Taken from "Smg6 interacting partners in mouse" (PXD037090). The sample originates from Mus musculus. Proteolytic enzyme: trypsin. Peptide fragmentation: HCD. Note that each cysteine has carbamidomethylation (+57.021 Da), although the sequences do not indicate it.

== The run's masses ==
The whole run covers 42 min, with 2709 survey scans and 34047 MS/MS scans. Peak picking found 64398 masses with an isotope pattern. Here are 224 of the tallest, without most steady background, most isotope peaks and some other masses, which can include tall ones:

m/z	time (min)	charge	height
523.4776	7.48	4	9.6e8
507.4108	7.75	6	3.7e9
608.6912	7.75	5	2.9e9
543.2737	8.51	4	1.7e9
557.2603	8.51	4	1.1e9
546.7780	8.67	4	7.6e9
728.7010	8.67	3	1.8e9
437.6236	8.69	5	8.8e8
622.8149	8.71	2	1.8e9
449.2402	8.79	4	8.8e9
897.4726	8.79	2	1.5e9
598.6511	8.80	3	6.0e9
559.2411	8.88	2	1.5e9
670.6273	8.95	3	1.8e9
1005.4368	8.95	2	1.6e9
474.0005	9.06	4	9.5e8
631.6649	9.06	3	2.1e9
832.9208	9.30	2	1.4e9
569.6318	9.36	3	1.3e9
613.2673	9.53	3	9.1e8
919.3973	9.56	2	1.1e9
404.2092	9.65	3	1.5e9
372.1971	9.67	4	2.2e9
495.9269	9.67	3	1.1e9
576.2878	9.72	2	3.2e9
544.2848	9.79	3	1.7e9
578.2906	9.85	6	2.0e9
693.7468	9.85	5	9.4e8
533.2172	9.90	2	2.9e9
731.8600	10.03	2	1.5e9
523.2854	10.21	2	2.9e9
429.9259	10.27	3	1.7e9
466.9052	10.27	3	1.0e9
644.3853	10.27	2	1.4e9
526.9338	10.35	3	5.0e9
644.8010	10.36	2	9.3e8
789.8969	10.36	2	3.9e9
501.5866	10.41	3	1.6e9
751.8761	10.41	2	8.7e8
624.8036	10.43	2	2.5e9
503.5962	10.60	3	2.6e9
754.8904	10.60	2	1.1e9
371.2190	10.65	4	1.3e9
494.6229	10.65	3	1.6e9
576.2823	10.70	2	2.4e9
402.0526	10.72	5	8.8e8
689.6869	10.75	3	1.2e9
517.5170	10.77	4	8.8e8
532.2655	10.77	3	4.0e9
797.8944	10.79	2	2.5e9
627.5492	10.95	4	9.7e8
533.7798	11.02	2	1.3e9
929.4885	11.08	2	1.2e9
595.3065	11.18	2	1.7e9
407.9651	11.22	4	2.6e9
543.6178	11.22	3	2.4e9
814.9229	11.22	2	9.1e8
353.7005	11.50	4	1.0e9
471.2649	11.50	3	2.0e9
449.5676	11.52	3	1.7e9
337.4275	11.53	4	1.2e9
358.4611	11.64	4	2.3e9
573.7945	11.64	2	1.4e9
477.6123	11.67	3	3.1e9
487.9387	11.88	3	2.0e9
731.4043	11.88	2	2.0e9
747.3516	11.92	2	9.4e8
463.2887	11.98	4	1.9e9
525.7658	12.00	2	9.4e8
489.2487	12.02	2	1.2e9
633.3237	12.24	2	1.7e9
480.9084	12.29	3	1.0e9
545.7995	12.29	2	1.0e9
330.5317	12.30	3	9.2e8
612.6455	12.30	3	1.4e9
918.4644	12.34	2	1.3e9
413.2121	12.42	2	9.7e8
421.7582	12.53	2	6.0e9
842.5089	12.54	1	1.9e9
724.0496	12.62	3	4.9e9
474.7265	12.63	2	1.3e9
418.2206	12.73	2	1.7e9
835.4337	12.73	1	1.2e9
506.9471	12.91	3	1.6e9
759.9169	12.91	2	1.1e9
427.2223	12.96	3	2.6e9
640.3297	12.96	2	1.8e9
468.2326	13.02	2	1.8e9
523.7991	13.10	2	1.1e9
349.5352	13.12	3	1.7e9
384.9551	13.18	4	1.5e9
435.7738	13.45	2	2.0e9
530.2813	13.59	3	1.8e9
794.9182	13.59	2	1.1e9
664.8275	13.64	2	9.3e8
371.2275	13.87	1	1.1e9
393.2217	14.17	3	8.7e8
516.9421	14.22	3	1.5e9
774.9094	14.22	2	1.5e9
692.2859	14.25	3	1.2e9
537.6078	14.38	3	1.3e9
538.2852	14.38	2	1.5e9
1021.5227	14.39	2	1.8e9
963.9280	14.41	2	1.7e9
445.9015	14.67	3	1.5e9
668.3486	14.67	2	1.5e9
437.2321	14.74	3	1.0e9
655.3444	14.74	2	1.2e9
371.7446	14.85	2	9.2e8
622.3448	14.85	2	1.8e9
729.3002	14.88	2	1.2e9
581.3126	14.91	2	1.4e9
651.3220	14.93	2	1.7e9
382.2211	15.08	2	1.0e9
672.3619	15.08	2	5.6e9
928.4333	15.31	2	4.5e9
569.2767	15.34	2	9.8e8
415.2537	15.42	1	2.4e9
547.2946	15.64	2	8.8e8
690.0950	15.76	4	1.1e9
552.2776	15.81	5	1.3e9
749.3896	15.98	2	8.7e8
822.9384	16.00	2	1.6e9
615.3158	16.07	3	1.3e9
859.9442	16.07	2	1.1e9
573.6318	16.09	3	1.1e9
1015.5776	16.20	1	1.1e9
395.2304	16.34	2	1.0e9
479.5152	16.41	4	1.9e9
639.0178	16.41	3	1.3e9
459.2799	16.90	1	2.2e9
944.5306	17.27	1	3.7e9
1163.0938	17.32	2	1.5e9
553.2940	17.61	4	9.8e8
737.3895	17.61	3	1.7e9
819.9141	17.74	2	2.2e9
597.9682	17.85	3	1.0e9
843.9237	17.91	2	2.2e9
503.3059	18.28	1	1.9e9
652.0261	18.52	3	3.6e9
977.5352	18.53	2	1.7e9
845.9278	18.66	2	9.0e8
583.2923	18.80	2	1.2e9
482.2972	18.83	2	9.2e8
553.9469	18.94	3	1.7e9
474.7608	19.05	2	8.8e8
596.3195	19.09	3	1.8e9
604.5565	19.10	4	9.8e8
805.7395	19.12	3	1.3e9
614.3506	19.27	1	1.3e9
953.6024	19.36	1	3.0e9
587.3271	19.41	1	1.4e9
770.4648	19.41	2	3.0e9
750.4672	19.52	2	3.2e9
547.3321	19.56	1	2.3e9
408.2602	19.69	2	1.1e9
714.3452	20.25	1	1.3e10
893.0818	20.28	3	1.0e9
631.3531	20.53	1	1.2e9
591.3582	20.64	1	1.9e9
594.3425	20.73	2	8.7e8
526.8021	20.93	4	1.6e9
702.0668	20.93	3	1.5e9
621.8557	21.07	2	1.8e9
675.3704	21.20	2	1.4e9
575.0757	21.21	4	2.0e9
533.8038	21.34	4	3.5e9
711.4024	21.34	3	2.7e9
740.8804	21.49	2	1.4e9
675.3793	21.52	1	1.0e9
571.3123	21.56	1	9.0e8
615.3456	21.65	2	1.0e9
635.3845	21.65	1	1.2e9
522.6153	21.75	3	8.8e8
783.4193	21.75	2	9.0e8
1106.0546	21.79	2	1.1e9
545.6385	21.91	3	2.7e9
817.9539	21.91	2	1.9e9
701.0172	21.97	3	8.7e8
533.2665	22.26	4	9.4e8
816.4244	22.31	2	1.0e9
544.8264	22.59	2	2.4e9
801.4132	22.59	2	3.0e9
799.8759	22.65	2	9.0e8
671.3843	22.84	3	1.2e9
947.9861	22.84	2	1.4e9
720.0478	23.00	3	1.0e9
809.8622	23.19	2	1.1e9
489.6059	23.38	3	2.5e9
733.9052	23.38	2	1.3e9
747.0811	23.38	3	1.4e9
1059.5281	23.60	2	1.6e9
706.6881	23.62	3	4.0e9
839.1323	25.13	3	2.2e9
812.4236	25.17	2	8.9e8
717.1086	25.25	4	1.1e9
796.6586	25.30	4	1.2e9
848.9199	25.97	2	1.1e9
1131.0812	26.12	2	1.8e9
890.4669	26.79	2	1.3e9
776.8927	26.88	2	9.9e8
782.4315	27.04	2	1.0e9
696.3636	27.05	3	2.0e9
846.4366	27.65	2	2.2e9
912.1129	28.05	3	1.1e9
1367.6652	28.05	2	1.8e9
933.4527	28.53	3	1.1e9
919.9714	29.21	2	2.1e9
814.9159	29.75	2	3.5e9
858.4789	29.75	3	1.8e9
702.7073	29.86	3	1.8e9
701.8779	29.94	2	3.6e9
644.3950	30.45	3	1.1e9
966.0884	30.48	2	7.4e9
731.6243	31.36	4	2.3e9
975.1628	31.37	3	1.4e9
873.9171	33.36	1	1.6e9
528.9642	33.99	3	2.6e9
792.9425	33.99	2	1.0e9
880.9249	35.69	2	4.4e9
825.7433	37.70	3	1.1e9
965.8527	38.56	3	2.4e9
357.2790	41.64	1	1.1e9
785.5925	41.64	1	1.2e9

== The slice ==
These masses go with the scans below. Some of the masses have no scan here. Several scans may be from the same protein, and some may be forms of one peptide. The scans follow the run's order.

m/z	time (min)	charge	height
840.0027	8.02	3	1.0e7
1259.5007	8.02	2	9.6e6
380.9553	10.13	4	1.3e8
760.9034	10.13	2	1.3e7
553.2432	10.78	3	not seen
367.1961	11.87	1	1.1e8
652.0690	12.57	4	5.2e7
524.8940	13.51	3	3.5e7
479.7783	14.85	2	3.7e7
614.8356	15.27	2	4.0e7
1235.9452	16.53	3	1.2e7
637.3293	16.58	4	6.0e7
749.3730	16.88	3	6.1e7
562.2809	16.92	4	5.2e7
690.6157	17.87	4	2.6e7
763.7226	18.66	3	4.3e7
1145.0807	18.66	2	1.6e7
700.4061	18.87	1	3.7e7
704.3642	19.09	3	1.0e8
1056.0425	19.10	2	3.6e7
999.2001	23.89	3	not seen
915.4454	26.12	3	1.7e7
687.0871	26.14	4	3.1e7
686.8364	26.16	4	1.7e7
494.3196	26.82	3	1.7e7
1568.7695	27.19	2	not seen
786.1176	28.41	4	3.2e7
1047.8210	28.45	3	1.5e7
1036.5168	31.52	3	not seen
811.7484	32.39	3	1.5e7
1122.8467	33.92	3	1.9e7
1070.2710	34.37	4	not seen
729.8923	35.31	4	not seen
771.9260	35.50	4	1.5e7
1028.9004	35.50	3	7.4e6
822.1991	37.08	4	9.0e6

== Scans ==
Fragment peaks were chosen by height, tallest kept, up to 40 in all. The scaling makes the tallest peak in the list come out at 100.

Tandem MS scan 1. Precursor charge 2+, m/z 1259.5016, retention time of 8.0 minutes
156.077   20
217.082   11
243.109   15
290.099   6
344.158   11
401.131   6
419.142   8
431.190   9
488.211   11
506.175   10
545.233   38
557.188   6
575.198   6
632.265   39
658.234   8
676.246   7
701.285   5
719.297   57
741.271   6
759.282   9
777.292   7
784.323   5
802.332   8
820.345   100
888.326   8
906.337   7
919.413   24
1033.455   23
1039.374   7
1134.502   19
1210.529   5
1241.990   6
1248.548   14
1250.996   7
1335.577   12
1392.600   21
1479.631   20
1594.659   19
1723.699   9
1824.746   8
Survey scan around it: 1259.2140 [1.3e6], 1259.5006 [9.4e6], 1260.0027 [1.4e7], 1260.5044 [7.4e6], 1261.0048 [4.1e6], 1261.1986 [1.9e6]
Fragment annotation: {"820.345": "y9", "719.297": "y8", "632.265": "y7", "545.233": "y6", "919.413": "y10", "1033.455": "y11", "1392.600": "y15", "1479.631": "y16", "156.077": "y1", "1594.659": "y17", "1134.502": "y12", "243.109": "y2", "1248.548": "y13", "1335.577": "y14", "488.211": "y5", "217.082": "b2", "344.158": "y3", "506.175": "b5", "431.190": "y4", "1723.699": "y18", "419.142": "b4", "1824.746": "y19", "802.332": "y9-H2O", "676.246": "b7-H2O", "1039.374": "b10", "1250.996": "parent-NH3++", "777.292": "b8-H2O", "906.337": "b9-H2O", "290.099": "int SDS", "575.198": "b6-H2O", "401.131": "b4-H2O", "701.285": "y8-H2O"}
Assignment: SESDSSTTEDSGSNTNVTSSGGSTSH - 0.99

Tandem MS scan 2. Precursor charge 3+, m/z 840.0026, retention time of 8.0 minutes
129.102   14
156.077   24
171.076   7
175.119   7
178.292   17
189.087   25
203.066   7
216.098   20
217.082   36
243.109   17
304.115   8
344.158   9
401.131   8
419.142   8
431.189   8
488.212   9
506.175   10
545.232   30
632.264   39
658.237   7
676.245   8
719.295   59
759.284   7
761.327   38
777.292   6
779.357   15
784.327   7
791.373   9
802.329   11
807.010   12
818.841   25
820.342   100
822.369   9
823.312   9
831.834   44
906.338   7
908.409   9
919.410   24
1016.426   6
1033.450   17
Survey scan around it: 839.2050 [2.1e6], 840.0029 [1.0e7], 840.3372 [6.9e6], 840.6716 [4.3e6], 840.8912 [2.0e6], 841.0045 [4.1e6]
The same neutral mass as scan 1, at another charge and at about the same time. Shared peaks include scan 1's y4, y5, y6, y7, y8, y9, y10 and y11.
Fragment annotation: {"820.342": "y9", "719.295": "y8", "632.264": "y7", "217.082": "b2", "545.232": "y6", "189.087": "a2", "156.077": "y1", "919.410": "y10", "216.098": "y4++", "1033.450": "y11", "243.109": "y2", "802.329": "y9-H2O", "506.175": "b5", "488.212": "y5", "344.158": "y3", "676.245": "b7-H2O", "419.142": "b4", "431.189": "y4", "304.115": "b3", "401.131": "b4-H2O", "906.338": "b9-H2O", "203.066": "int SD", "1016.426": "y11-NH3", "777.292": "b8-H2O"}
Assignment: SESDSSTTEDSGSNTNVTSSGGSTSH - 0.99

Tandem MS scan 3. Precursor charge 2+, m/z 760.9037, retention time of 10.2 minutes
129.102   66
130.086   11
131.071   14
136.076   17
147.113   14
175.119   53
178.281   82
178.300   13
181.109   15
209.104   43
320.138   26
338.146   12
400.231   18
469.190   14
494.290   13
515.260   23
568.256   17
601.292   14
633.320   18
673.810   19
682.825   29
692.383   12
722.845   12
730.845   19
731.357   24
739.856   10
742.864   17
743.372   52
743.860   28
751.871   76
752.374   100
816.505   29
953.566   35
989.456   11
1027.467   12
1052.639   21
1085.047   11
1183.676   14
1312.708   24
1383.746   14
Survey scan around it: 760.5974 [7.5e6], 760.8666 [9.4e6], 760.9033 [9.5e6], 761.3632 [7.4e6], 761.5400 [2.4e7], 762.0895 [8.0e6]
Fragment annotation: {"175.119": "y1", "209.104": "b2", "953.566": "y8", "816.505": "y7", "320.138": "b3-H2O", "1312.708": "y11", "1052.639": "y9", "400.231": "y7-NH3++", "568.256": "b5", "181.109": "a2", "1183.676": "y10", "1383.746": "y12", "469.190": "b4", "692.383": "y12++", "338.146": "b3"}
Assignment: HAEMVHTGLKLER - 0.99

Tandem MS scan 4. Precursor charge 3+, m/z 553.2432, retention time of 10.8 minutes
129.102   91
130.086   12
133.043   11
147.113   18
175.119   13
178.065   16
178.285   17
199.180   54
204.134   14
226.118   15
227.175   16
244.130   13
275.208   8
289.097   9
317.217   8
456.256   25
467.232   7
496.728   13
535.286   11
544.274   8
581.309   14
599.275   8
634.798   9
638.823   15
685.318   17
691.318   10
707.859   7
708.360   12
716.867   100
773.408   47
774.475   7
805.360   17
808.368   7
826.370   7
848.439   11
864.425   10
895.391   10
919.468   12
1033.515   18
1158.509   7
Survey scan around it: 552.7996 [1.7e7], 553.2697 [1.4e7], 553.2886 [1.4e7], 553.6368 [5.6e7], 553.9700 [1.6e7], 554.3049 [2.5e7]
Fragment annotation: {"129.102": "y1-H2O", "147.113": "y1", "685.318": "y12++", "204.134": "y2", "130.086": "y1-NH3", "133.043": "a1", "535.286": "y5", "634.798": "y11++", "289.097": "b2", "599.275": "y10++", "317.217": "y3", "826.370": "y7"}
Assignment: CQTADKQCMSMLGK - 0.99

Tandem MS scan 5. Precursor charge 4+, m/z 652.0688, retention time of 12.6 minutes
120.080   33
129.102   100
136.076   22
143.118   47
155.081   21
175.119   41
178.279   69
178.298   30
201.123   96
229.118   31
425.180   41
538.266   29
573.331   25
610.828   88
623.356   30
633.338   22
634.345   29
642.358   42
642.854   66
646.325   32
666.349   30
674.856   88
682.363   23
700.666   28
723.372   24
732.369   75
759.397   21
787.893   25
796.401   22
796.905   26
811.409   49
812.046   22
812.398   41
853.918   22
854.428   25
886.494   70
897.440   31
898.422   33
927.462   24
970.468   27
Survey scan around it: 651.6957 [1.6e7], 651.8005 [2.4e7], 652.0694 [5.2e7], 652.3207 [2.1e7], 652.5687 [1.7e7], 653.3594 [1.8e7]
Fragment annotation: no assignments
Assignment: no peptide assigned

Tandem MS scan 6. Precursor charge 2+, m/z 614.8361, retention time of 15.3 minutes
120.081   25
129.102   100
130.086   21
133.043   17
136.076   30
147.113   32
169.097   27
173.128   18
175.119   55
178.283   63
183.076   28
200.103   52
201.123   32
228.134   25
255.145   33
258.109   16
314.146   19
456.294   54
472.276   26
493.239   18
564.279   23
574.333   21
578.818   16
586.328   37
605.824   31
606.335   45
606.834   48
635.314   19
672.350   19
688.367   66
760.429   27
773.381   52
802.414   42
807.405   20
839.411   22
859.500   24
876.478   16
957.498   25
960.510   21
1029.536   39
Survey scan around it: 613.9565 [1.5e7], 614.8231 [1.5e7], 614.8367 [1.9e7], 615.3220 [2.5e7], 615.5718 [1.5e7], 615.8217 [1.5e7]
Fragment annotation: {"175.119": "y1", "456.294": "y4", "773.381": "b7", "255.145": "y2-NH3", "605.824": "parent-H2O++", "183.076": "b2-H2O", "957.498": "b9"}
Assignment: (ac)-ASTSRLDALPR - 0.90

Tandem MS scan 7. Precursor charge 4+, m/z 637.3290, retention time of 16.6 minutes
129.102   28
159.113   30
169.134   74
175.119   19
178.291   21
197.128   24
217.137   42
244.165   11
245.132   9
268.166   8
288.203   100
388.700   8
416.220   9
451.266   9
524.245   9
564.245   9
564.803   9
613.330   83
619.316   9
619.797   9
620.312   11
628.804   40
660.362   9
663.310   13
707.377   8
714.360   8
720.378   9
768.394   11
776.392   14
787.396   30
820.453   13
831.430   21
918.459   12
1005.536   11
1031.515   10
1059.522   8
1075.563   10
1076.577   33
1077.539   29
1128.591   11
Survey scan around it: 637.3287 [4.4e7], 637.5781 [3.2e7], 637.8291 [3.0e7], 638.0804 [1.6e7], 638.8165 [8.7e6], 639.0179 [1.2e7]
Fragment annotation: {"613.330": "y11++", "217.137": "a2", "129.102": "y1-H2O", "831.430": "y7", "663.310": "int PEEHAV", "918.459": "y8", "1128.591": "y10", "564.803": "y10++", "245.132": "b2", "416.220": "y7++", "714.360": "y13++"}
Assignment: IMPEEHAVLVSDPPLSPTSNREK - 0.90

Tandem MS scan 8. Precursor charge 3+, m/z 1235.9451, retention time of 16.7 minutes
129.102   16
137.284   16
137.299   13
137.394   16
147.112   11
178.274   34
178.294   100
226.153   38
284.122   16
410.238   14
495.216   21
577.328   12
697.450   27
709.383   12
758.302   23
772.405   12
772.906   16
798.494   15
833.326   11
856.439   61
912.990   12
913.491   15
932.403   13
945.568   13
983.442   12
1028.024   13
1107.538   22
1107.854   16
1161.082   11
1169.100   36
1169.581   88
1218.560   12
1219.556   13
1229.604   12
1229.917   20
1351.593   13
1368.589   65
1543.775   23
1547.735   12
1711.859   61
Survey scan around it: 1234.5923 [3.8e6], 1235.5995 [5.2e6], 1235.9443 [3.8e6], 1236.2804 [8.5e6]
Fragment annotation: {"856.439": "y17++", "1169.100": "y24++", "1229.917": "parent-NH3+++", "284.122": "int PGE", "129.102": "y1-H2O", "772.906": "y15++ iso1", "913.491": "y18++ iso1", "410.238": "int PSPK", "1351.593": "b14-NH3", "932.403": "b20-NH3++", "1547.735": "y32++", "1229.604": "parent-H2O+++", "772.405": "y15++", "912.990": "y18++", "147.112": "y1"}
Assignment: NSPSPKPMGTAQGDPGEAGTLPAPEAAGIRDTGSTQLK isolated at M+1 - 0.55 or none of these - 0.45

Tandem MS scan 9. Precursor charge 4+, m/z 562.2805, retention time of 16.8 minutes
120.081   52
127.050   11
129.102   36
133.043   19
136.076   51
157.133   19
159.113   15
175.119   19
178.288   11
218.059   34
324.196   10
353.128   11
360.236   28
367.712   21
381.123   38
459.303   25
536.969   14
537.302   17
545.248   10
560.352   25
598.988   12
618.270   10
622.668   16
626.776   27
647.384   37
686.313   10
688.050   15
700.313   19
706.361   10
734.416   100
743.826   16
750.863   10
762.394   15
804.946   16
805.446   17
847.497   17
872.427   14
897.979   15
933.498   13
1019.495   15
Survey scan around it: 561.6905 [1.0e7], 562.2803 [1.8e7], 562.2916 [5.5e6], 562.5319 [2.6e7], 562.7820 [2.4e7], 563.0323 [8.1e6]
Fragment annotation: {"734.416": "y7", "120.081": "immonium F", "136.076": "immonium Y", "381.123": "b3", "647.384": "y6", "218.059": "b2", "360.236": "y3", "626.776": "b11++", "459.303": "y4", "560.352": "y5", "367.712": "y7++", "133.043": "a1", "175.119": "y1", "700.313": "b12++", "805.446": "y14++ iso1", "847.497": "y8", "537.302": "y14+++ iso1", "804.946": "y14++", "622.668": "y17+++", "762.394": "int PRPTYF", "897.979": "y16++", "536.969": "y14+++", "933.498": "y17++", "598.988": "y16+++", "353.128": "a3", "324.196": "y6++", "545.248": "b10++"}
Assignment: CGYAGEPRPTYFISSTVGKR - 0.99

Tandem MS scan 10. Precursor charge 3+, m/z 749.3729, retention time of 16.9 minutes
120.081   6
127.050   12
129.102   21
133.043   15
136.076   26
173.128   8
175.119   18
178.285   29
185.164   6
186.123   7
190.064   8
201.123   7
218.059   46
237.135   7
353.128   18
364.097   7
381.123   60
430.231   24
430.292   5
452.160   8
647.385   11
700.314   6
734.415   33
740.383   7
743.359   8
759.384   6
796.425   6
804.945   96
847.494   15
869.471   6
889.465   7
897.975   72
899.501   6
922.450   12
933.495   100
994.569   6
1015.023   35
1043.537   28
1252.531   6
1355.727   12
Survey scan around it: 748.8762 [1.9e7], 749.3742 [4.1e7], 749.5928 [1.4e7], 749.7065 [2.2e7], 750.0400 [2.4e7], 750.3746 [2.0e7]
Same neutral mass as scan 9, in a different charge state and at about the same time. Recurring here: scan 9's b12++, y1, y6, y7, y8, y14++, y16++ and y17++.
Fragment annotation: {"933.495": "y17++", "804.945": "y14++", "897.975": "y16++", "381.123": "b3", "218.059": "b2", "1015.023": "y18++", "734.415": "y7", "1043.537": "y19++", "136.076": "immonium Y", "175.119": "y1", "353.128": "a3", "133.043": "a1", "847.494": "y8", "1355.727": "y12", "647.385": "y6", "173.128": "int IS-CO", "190.064": "a2", "452.160": "b4", "743.359": "parent-H2O+++", "186.123": "int GK", "201.123": "int IS", "889.465": "y16-NH3++", "700.314": "b12++", "120.081": "immonium F", "796.425": "y14-NH3++", "994.569": "y9", "869.471": "y15++", "1252.531": "b11"}
Assignment: CGYAGEPRPTYFISSTVGKR - 0.99

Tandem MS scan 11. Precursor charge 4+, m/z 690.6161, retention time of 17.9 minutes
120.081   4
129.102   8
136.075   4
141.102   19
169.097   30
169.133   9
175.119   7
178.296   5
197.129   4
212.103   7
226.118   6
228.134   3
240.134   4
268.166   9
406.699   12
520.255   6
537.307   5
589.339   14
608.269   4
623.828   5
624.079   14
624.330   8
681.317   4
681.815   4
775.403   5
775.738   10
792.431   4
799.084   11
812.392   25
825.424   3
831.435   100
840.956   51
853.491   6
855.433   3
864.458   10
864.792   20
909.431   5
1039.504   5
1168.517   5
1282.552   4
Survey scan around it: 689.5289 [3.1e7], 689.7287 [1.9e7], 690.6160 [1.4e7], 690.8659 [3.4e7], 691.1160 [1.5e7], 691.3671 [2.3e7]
Fragment annotation: {"831.435": "y25+++", "840.956": "y17++", "169.097": "b2", "864.792": "y26+++ iso1", "141.102": "a2", "624.079": "y25++++ iso1", "799.084": "y24+++", "864.458": "y26+++", "775.738": "y23+++ iso1", "268.166": "b3", "169.133": "int PV-CO", "624.330": "y25++++ iso2", "175.119": "y1", "623.828": "y25++++", "537.307": "y10++", "775.403": "y23+++", "240.134": "int PAA", "792.431": "y16++", "197.129": "int PV", "228.134": "int VAG"}
Assignment: APVPAAATREDPPAVAGDRDALLAATSR - 0.90

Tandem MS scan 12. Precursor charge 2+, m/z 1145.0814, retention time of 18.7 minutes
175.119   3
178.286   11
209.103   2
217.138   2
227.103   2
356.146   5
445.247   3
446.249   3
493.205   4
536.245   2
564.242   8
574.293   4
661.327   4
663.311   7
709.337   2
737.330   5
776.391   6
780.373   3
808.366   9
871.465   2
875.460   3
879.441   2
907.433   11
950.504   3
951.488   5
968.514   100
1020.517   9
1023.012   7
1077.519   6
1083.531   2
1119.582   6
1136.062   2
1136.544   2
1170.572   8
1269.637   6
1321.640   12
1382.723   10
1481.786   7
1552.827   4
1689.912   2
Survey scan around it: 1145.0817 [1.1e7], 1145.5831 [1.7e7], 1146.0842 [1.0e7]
Compared with scan 7, this peptide measures about 257.14 Da lighter. Moved by the same mass: that scan's y7 to 574.293 (y5 here), y8 to 661.327 (y6 here), y10 to 871.465 (y8 here).
Fragment annotation: {"968.514": "y9", "1321.640": "b12", "907.433": "b8", "1382.723": "y13", "808.366": "b7", "1020.517": "b9", "1170.572": "y11", "564.242": "int PEEHA", "1023.012": "y19++", "663.311": "int PEEHAV", "1481.786": "y14", "1119.582": "b10", "1269.637": "y12", "951.488": "y9-NH3", "356.146": "int PEE", "737.330": "b6", "574.293": "y5", "1552.827": "y15", "493.205": "int PEEH", "661.327": "y6", "950.504": "y9-H2O", "175.119": "y1", "780.373": "a7", "209.103": "int HA", "1083.531": "y10", "871.465": "y8", "1136.062": "parent-H2O++", "227.103": "int PE", "879.441": "a8", "217.138": "a2"}
Assignment: IMPEEHAVLVSDPPLSPTSNR - 0.99

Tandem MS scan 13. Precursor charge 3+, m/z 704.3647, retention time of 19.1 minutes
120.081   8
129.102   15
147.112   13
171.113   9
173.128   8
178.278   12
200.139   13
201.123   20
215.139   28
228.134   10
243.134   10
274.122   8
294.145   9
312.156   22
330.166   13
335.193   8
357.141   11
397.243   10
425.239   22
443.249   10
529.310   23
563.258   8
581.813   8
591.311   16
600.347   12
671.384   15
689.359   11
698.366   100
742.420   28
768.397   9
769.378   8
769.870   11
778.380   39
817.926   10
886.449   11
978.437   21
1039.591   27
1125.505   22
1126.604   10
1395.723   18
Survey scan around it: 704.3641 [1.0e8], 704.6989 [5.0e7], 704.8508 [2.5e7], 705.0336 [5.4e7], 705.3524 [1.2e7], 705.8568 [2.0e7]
Fragment annotation: {"698.366": "y14++", "778.380": "y15++", "215.139": "a2", "742.420": "y7", "1039.591": "y10", "529.310": "y4", "312.156": "b3-H2O", "425.239": "b4-H2O", "201.123": "int LS", "1395.723": "y14", "129.102": "y1-H2O", "671.384": "y6", "147.112": "y1", "330.166": "b3", "600.347": "y5", "357.141": "int PGDS", "769.870": "y15-NH3++", "689.359": "y14-H2O++", "443.249": "b4", "243.134": "b2", "171.113": "int VA", "274.122": "int LC", "173.128": "int LS-CO", "769.378": "y15-H2O++"}
Assignment: ELSLLCPGDSPTVAAAPERK - 0.99

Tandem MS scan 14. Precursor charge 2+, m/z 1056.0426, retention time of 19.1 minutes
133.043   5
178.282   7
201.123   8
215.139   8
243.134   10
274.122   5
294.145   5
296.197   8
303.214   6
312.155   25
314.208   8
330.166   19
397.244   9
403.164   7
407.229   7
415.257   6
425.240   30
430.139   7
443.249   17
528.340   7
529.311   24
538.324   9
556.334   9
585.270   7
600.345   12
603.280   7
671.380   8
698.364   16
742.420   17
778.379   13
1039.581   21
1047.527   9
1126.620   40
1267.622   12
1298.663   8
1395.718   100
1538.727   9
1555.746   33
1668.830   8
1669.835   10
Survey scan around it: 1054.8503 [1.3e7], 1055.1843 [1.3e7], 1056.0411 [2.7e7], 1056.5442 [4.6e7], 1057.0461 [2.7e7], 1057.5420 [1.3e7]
Same neutral mass as scan 13, at another charge and at about the same time. Recurring here: that scan's y4, y5, y6, y7, y10, y14, y14++ and y15++.
Fragment annotation: {"1395.718": "y14", "1126.620": "y11", "1555.746": "y15", "425.240": "b4-H2O", "312.155": "b3-H2O", "529.311": "y4", "1039.581": "y10", "330.166": "b3", "443.249": "b4", "742.420": "y7", "698.364": "y14++", "778.379": "y15++", "600.345": "y5", "1669.835": "y16 iso1", "243.134": "b2", "556.334": "b5", "1538.727": "y15-NH3", "538.324": "b5-H2O", "1047.527": "parent-NH3++", "201.123": "int LS", "671.380": "y6", "215.139": "a2", "1298.663": "y13", "296.197": "int LSL-H2O", "314.208": "int LSL", "1668.830": "y16", "528.340": "a5", "430.139": "int CPGD", "303.214": "y2", "415.257": "a4", "274.122": "int LC", "133.043": "immonium C(cam)"}
Assignment: ELSLLCPGDSPTVAAAPERK - 0.99

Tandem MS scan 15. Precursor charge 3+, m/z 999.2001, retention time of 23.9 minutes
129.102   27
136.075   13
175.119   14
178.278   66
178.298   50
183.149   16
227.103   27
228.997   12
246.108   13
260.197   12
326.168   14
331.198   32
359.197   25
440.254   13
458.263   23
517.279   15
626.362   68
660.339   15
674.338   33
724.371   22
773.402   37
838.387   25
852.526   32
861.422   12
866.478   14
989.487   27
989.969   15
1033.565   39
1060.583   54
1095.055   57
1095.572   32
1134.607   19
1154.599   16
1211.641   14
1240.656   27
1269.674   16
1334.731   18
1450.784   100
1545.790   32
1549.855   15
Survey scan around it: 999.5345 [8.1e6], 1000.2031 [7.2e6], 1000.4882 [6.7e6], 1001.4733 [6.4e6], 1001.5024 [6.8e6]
Fragment annotation: {"1450.784": "y14", "626.362": "y6", "773.402": "b8", "674.338": "b14++", "852.526": "y8", "331.198": "a4", "1545.790": "b16", "1240.656": "y12", "359.197": "b4", "458.263": "b5", "1269.674": "y25++", "1549.855": "y15", "1211.641": "y24-NH3++", "175.119": "y1", "440.254": "b5-H2O", "246.108": "b3"}
Assignment: TSGLVVESGHGVSHVVPISEGDLLPGLPSR - 0.90

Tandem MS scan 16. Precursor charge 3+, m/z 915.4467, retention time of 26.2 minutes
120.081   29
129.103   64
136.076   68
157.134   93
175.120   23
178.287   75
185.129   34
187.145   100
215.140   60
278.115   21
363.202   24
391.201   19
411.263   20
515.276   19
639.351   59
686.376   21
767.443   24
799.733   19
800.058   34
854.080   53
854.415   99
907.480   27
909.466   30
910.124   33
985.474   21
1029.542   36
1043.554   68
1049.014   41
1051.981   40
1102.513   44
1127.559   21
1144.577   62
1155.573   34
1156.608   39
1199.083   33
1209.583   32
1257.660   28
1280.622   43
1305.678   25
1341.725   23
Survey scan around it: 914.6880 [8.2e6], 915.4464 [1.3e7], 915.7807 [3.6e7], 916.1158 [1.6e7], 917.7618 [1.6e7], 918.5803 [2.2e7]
Fragment annotation: {"187.145": "int TL-CO", "854.415": "y22+++ iso1", "157.134": "a2", "136.076": "immonium Y", "1144.577": "y9", "215.140": "int TL", "639.351": "y5", "854.080": "y22+++", "1280.622": "y22++", "1049.014": "y17++", "1029.542": "y8", "185.129": "b2", "1155.573": "y20++", "1199.083": "y21++", "1209.583": "b12-NH3", "909.466": "parent-H2O+++", "120.081": "immonium F", "1257.660": "y10", "363.202": "y3", "767.443": "y6", "175.120": "y1", "1127.559": "y9-NH3", "391.201": "int KDF", "515.276": "y8++"}
Assignment: AIYSGGVKDFSTCTLDDFKYLSTR - 0.90

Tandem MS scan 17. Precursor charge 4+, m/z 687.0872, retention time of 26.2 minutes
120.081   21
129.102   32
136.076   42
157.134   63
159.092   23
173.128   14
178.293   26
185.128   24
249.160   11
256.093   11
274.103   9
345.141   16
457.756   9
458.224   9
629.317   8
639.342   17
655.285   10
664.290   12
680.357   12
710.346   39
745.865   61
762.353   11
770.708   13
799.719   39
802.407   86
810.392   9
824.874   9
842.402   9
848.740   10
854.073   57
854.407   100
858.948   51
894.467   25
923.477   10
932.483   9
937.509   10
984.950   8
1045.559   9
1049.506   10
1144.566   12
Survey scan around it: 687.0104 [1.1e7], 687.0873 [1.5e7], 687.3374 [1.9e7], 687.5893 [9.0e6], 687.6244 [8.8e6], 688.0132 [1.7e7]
Fragment annotation: {"854.407": "y22+++ iso1", "157.134": "a2", "854.073": "y22+++", "136.076": "immonium Y", "799.719": "y21+++", "185.128": "b2", "120.081": "immonium F", "639.342": "y5", "770.708": "y20+++", "1144.566": "y9", "457.756": "y7++", "810.392": "y13++", "984.950": "y16++", "629.317": "y10++"}
Assignment: AIYSGGVKDFSTCTLDDFKYLSTR isolated at M+1 - 0.90

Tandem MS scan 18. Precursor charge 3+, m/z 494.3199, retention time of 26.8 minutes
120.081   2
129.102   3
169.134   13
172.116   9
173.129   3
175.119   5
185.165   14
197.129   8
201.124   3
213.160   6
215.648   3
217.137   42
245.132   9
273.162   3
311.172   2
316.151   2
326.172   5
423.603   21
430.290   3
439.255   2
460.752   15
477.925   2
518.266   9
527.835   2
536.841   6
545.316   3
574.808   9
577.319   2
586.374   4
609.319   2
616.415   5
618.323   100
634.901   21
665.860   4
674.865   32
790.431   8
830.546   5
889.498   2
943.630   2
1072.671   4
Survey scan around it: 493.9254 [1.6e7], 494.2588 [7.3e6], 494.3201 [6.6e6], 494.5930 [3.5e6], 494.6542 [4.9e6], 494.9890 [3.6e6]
Fragment annotation: {"634.901": "y11++", "423.603": "y11+++", "185.165": "a2", "536.841": "y9++", "213.160": "b2", "175.119": "y1", "830.546": "y7", "616.415": "y5", "1072.671": "y9", "586.374": "y10++", "943.630": "y8", "527.835": "y9-H2O++"}
Assignment: IVPVEITISLLKR - 0.99

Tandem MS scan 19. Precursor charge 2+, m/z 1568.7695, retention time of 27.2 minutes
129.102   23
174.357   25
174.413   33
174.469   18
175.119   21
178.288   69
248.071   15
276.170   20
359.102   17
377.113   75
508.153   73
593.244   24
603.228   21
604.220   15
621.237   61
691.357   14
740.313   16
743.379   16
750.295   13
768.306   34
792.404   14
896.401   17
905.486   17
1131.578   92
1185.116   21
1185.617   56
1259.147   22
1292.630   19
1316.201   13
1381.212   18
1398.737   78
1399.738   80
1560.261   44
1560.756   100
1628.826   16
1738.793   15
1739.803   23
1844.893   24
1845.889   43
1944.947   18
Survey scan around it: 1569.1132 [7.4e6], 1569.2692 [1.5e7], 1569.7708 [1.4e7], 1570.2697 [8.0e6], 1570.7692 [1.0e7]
Fragment annotation: {"1560.756": "parent-NH3++ iso1", "1131.578": "y10", "1399.738": "y13 iso1", "1398.737": "y13", "377.113": "b3", "508.153": "b4", "621.237": "b5", "1185.617": "y22++ iso1", "1560.261": "parent-NH3++", "1845.889": "y17 iso1", "768.306": "b6", "593.244": "a5", "1844.893": "y17", "1739.803": "b15 iso1", "603.228": "b5-H2O", "175.119": "y1", "1185.116": "y22++", "276.170": "int FK", "1292.630": "b11", "359.102": "b3-H2O", "905.486": "y8", "896.401": "b7", "740.313": "a6", "248.071": "b2", "1738.793": "b15", "792.404": "y7", "691.357": "y6", "750.295": "b6-H2O"}
Assignment: CSEMLFKPSLVGCTQPGLPELTATCLAR - 0.90

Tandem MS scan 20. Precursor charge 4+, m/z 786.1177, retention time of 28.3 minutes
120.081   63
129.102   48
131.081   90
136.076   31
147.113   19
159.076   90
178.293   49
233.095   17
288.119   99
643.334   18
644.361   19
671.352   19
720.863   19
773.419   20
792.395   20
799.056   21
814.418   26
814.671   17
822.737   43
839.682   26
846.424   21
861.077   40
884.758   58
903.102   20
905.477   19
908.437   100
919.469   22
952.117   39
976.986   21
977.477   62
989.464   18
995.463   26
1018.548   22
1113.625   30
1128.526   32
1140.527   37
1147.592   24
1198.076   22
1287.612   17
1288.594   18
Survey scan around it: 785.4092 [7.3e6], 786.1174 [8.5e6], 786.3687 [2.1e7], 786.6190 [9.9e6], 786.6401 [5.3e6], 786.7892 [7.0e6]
Fragment annotation: {"908.437": "y25+++", "288.119": "b3", "131.081": "a2", "159.076": "b2", "120.081": "immonium F", "884.758": "y24+++", "129.102": "y1-H2O", "822.737": "y22+++", "861.077": "y23+++", "952.117": "y26+++", "136.076": "immonium Y", "1147.592": "y10", "1198.076": "y21++", "1018.548": "y9", "799.056": "y21+++", "792.395": "y7", "671.352": "y12++", "905.477": "y8", "147.113": "y1"}
Assignment: SAEMAADAGDNFKETYVGHELLNMEASLK - 0.90

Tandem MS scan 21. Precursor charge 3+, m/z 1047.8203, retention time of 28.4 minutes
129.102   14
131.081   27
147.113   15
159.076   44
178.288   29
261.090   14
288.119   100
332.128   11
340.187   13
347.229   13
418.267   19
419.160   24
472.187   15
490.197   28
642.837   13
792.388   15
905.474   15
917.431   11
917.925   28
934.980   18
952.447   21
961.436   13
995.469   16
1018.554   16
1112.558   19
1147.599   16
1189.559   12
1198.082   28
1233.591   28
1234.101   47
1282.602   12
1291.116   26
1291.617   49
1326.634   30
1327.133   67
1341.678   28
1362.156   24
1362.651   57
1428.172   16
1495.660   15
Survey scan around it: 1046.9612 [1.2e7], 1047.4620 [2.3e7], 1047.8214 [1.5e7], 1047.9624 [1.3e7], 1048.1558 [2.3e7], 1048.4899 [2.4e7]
The same neutral mass as scan 20, in a different charge state and at about the same time. Shared peaks include that scan's b2, b3, y1, y7, y8, y9, y10 and y21++.
Fragment annotation: {"288.119": "b3", "1327.133": "y24++ iso1", "1362.651": "y25++ iso1", "1291.617": "y23++ iso1", "1234.101": "y22++ iso1", "159.076": "b2", "1326.634": "y24++", "1233.591": "y22++", "1341.678": "y12", "1198.082": "y21++", "490.197": "b5", "131.081": "a2", "1291.116": "y23++", "1362.156": "y25++", "419.160": "b4", "418.267": "y4", "1147.599": "y10", "1018.554": "y9", "792.388": "y7", "905.474": "y8", "147.113": "y1", "472.187": "b5-H2O", "129.102": "y1-H2O", "261.090": "int EM", "347.229": "y3", "642.837": "y11++", "1189.559": "y21-NH3++", "1282.602": "y23-NH3++", "332.128": "int AEM"}
Assignment: SAEMAADAGDNFKETYVGHELLNMEASLK - 0.99

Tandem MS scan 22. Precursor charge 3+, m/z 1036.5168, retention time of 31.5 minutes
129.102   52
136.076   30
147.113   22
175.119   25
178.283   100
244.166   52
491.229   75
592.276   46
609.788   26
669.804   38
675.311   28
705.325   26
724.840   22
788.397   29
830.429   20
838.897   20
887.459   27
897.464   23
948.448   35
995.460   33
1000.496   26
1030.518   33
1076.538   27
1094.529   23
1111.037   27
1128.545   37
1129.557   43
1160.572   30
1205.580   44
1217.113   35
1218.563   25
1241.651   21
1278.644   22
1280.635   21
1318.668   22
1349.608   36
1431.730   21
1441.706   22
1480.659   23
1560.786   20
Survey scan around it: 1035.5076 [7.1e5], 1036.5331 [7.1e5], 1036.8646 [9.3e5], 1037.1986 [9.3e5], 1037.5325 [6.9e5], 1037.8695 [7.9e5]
Fragment annotation: {"491.229": "y4", "129.102": "y1-H2O", "592.276": "y5", "1205.580": "y10", "1349.608": "b13", "1217.113": "y21++", "948.448": "y8", "1030.518": "parent-H2O+++", "1160.572": "y20++", "788.397": "b8", "675.311": "b7", "1111.037": "y19++", "1076.538": "y9", "887.459": "b9", "609.788": "b12++", "1218.563": "b12", "147.113": "y1", "724.840": "b14++", "1318.668": "y11", "1431.730": "y12", "1560.786": "y13", "830.429": "y14++", "838.897": "b16++"}
Assignment: ATMDAGKLVSDEMVVELIEKNLETPSCK - 0.99

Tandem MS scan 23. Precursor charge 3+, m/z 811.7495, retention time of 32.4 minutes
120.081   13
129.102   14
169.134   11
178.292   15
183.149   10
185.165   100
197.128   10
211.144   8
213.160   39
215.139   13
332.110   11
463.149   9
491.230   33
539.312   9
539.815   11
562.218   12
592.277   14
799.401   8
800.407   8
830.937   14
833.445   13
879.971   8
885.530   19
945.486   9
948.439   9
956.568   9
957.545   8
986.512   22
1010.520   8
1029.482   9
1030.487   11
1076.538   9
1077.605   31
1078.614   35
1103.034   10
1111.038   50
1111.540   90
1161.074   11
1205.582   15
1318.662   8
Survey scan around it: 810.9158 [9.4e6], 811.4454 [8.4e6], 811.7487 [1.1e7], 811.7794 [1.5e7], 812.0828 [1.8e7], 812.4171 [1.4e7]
Compared with scan 22, the neutral mass is about 674.30 Da lighter. Recurring here: scan 22's y4, y5, y8, y9, y10, y11 and y19++. Moved by the same mass, divided by the ion's charge: scan 22's b9 to 213.160 (b2 here), y21++ to 879.971 (y15++ here).
Fragment annotation: {"185.165": "a2", "1111.540": "y19++ iso1", "1111.038": "y19++", "213.160": "b2", "491.230": "y4", "1205.582": "y10", "129.102": "y1-H2O", "592.277": "y5", "332.110": "int SDE", "945.486": "y16++", "463.149": "int SDEM", "948.439": "y8", "1076.538": "y9", "800.407": "b14++", "1318.662": "y11", "879.971": "y15++"}
Assignment: LVSDEMVVELIEKNLETPSCK - 0.99

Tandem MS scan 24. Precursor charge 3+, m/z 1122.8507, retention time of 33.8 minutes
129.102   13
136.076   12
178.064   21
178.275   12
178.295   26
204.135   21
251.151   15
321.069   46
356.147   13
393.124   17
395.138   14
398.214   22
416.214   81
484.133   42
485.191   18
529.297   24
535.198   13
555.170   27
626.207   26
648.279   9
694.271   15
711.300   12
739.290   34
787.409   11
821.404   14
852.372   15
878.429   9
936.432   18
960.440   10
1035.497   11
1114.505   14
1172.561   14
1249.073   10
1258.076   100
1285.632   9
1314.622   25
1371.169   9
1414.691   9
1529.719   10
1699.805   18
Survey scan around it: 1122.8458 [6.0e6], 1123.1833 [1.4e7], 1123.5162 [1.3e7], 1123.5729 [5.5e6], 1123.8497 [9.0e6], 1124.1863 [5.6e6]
Fragment annotation: {"1258.076": "y22++", "416.214": "y4", "321.069": "b2", "484.133": "b3", "739.290": "b6", "555.170": "b4", "626.207": "b5", "1314.622": "y23++", "529.297": "y5", "204.135": "y2", "1699.805": "y15", "485.191": "int PEEE", "936.432": "y8", "852.372": "b7", "251.151": "int LH", "821.404": "y7", "395.138": "int CYA", "1172.561": "y10", "356.147": "int PEE", "129.102": "y1-H2O", "711.300": "a6", "136.076": "immonium Y", "1035.497": "y9", "1249.073": "y22-H2O++", "1529.719": "y13", "1285.632": "y11", "1371.169": "y24++", "1414.691": "y12"}
Assignment: CCYAALLPEEEMSLGLDELHVDYELPDGK - 0.99

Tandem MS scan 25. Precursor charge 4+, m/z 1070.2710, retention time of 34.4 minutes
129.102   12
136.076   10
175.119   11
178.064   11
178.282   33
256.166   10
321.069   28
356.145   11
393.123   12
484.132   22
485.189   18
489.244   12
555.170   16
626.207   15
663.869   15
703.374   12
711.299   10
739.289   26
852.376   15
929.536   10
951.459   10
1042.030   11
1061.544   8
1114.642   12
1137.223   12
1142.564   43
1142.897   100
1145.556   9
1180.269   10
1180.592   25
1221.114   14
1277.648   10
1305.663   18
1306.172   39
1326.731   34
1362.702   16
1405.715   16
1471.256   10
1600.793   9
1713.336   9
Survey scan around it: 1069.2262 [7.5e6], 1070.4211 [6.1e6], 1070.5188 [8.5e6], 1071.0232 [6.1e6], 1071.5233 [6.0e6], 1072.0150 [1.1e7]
Fragment annotation: {"1142.897": "y30+++ iso1", "1142.564": "y30+++", "1306.172": "y23++ iso1", "1326.731": "y12", "321.069": "b2", "739.289": "b6", "484.132": "b3", "1305.663": "y23++", "485.189": "int PEEE", "555.170": "b4", "1405.715": "y25++", "626.207": "b5", "663.869": "y12++", "852.376": "b7", "1114.642": "y10", "489.244": "y4", "703.374": "y6", "356.145": "int PEE", "175.119": "y1", "1042.030": "y18++", "1180.269": "y31+++", "711.299": "a6", "929.536": "y8", "256.166": "int AAL", "136.076": "immonium Y", "1471.256": "y26++", "1713.336": "y30++"}
Assignment: CCYAALLPEEEMSLGLDELHVDYELPDGKIITIGQER isolated at M+1 - 0.90

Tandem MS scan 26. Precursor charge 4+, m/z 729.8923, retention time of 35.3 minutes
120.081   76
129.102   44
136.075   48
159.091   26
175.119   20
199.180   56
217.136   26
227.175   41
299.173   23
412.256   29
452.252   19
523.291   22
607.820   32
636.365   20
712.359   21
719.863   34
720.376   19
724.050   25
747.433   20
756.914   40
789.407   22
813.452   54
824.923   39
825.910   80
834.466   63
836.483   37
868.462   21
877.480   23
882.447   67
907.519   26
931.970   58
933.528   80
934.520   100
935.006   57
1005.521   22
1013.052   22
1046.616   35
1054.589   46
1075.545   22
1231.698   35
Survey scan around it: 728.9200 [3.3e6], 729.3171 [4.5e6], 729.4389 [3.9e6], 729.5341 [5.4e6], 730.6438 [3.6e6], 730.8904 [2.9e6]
Fragment annotation: {"825.910": "b15++", "120.081": "immonium F", "882.447": "b16++", "931.970": "b17++", "1054.589": "y10", "129.102": "y1-H2O", "836.483": "y8", "719.863": "b13++", "907.519": "y9", "523.291": "y5", "1075.545": "b20-H2O++", "1005.521": "b18++", "636.365": "y6", "452.252": "y4"}
Assignment: KRGIHCAIDASQTPDIVFASILAAFSK - 0.90

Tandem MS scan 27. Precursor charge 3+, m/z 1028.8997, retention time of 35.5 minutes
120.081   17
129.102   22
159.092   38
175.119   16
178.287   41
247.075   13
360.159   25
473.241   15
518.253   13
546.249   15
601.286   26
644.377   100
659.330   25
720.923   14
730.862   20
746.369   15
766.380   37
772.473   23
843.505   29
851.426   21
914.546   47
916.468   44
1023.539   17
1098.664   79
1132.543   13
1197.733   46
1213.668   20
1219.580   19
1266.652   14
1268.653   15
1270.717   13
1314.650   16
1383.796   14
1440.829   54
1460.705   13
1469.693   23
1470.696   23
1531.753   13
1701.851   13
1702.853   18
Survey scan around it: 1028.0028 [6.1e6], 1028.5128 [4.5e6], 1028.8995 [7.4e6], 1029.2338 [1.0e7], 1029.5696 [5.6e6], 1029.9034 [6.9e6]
Fragment annotation: {"644.377": "y6", "1098.664": "y11", "1440.829": "y14", "914.546": "y9", "1197.733": "y12", "916.468": "b8", "159.092": "immonium W", "766.380": "b14++", "843.505": "y8", "601.286": "b11-H2O++", "659.330": "b5", "772.473": "y7", "129.102": "y1-H2O", "851.426": "b16++", "1213.668": "y24++", "730.862": "b13++", "1219.580": "b11", "1702.853": "b16 iso1", "120.081": "immonium F", "1314.650": "b12-H2O", "546.249": "b4", "746.369": "b6", "720.923": "y14++", "1460.705": "b13", "518.253": "a4", "1531.753": "b14", "1701.851": "b16", "1132.543": "b10"}
Assignment: FFNHLSAVSESIQALGWVALAAKPGPFVK - 0.90

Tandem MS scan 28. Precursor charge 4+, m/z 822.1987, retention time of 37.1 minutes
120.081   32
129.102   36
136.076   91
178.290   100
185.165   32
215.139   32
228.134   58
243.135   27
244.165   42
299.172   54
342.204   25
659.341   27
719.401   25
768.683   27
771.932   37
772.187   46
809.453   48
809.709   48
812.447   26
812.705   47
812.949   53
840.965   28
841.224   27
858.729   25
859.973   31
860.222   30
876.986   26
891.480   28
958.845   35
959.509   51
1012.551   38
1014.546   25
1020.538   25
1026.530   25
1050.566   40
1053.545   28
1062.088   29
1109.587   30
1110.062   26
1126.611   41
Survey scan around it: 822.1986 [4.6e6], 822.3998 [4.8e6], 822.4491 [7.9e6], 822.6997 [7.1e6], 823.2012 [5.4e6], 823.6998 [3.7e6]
Fragment annotation: {"228.134": "b2", "299.172": "b3", "958.845": "y25+++", "1109.587": "y19++", "891.480": "y23+++"}
Assignment: VQALTTNLNLILEALKDSTEVEIVDEKMR - 0.60 or none of these - 0.40

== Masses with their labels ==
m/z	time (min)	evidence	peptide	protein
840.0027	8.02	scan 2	SESDSSTTEDSGSNTNVTSSGGSTSH	Adam5
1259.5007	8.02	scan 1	SESDSSTTEDSGSNTNVTSSGGSTSH	Adam5
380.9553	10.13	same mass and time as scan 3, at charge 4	HAEMVHTGLKLER	Cap1
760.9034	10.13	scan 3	HAEMVHTGLKLER	Cap1
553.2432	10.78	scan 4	CQTADKQCMSMLGK	Adam5
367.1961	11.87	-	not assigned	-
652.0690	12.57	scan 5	not assigned	-
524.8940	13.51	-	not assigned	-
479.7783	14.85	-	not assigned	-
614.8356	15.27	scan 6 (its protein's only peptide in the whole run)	(ac)-ASTSRLDALPR	Gtf2b (rests on one peptide)
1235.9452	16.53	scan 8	NSPSPKPMGTAQGDPGEAGTLPAPEAAGIRDTGSTQLK isolated at M+1 (uncertain)	Actl7b, if the peptide is right
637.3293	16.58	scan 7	IMPEEHAVLVSDPPLSPTSNREK	Actl7b
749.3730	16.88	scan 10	CGYAGEPRPTYFISSTVGKR	Actl7b
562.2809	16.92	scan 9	CGYAGEPRPTYFISSTVGKR	Actl7b
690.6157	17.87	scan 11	APVPAAATREDPPAVAGDRDALLAATSR	Larp1b
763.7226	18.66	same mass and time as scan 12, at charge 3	IMPEEHAVLVSDPPLSPTSNR	Actl7b
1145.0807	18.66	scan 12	IMPEEHAVLVSDPPLSPTSNR	Actl7b
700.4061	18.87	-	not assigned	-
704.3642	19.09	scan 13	ELSLLCPGDSPTVAAAPERK	Actl7b
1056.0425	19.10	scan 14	ELSLLCPGDSPTVAAAPERK	Actl7b
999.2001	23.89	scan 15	TSGLVVESGHGVSHVVPISEGDLLPGLPSR	Actl7b
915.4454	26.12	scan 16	AIYSGGVKDFSTCTLDDFKYLSTR	Adam5
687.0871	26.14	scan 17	AIYSGGVKDFSTCTLDDFKYLSTR isolated at M+1	Adam5
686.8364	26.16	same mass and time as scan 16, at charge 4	AIYSGGVKDFSTCTLDDFKYLSTR	Adam5
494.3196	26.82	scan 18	IVPVEITISLLKR	Cmpk1
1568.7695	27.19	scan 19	CSEMLFKPSLVGCTQPGLPELTATCLAR	Actl7b
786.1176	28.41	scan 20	SAEMAADAGDNFKETYVGHELLNMEASLK	Actl7b
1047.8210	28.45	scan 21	SAEMAADAGDNFKETYVGHELLNMEASLK	Actl7b
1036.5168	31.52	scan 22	ATMDAGKLVSDEMVVELIEKNLETPSCK	Ak2
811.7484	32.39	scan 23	LVSDEMVVELIEKNLETPSCK	Ak2
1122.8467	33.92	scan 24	CCYAALLPEEEMSLGLDELHVDYELPDGK	Actl7b
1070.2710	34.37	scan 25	CCYAALLPEEEMSLGLDELHVDYELPDGKIITIGQER isolated at M+1	Actl7b
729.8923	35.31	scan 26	KRGIHCAIDASQTPDIVFASILAAFSK	Ak2
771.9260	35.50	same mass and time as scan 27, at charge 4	FFNHLSAVSESIQALGWVALAAKPGPFVK	Cap1
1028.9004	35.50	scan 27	FFNHLSAVSESIQALGWVALAAKPGPFVK	Cap1
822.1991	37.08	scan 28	VQALTTNLNLILEALKDSTEVEIVDEKMR (uncertain)	Larp1b, if the peptide is right

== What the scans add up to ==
- Scans 1, 2, 4, 16 and 17: 3 peptides of Disintegrin and metalloproteinase domain-containing protein 5 (Adam5, Q3TTE0). These scans cover residues 345-368, 492-505 and 726-751 of its 751 residues.
- Scans 3 and 27: 2 peptides of Adenylyl cyclase-associated protein 1 (Cap1, P40124). These scans cover residues 71-83 and 126-154 of its 474 residues.
- Scans 7, 9, 10, 12, 13, 14, 15, 19, 20, 21, 24 and 25: 9 peptides of Actin-like protein 7B (Actl7b, Q9QY83). These scans cover residues 65-113, 143-165, 195-224, 262-298, 301-328 and 361-380 of its 418 residues. Scan 8 may belong here too.
- Scans 22, 23 and 26: 3 peptides of Adenylate kinase 2, mitochondrial (Ak2, Q9WTP6). These scans cover residues 66-93 and 203-229 of its 239 residues.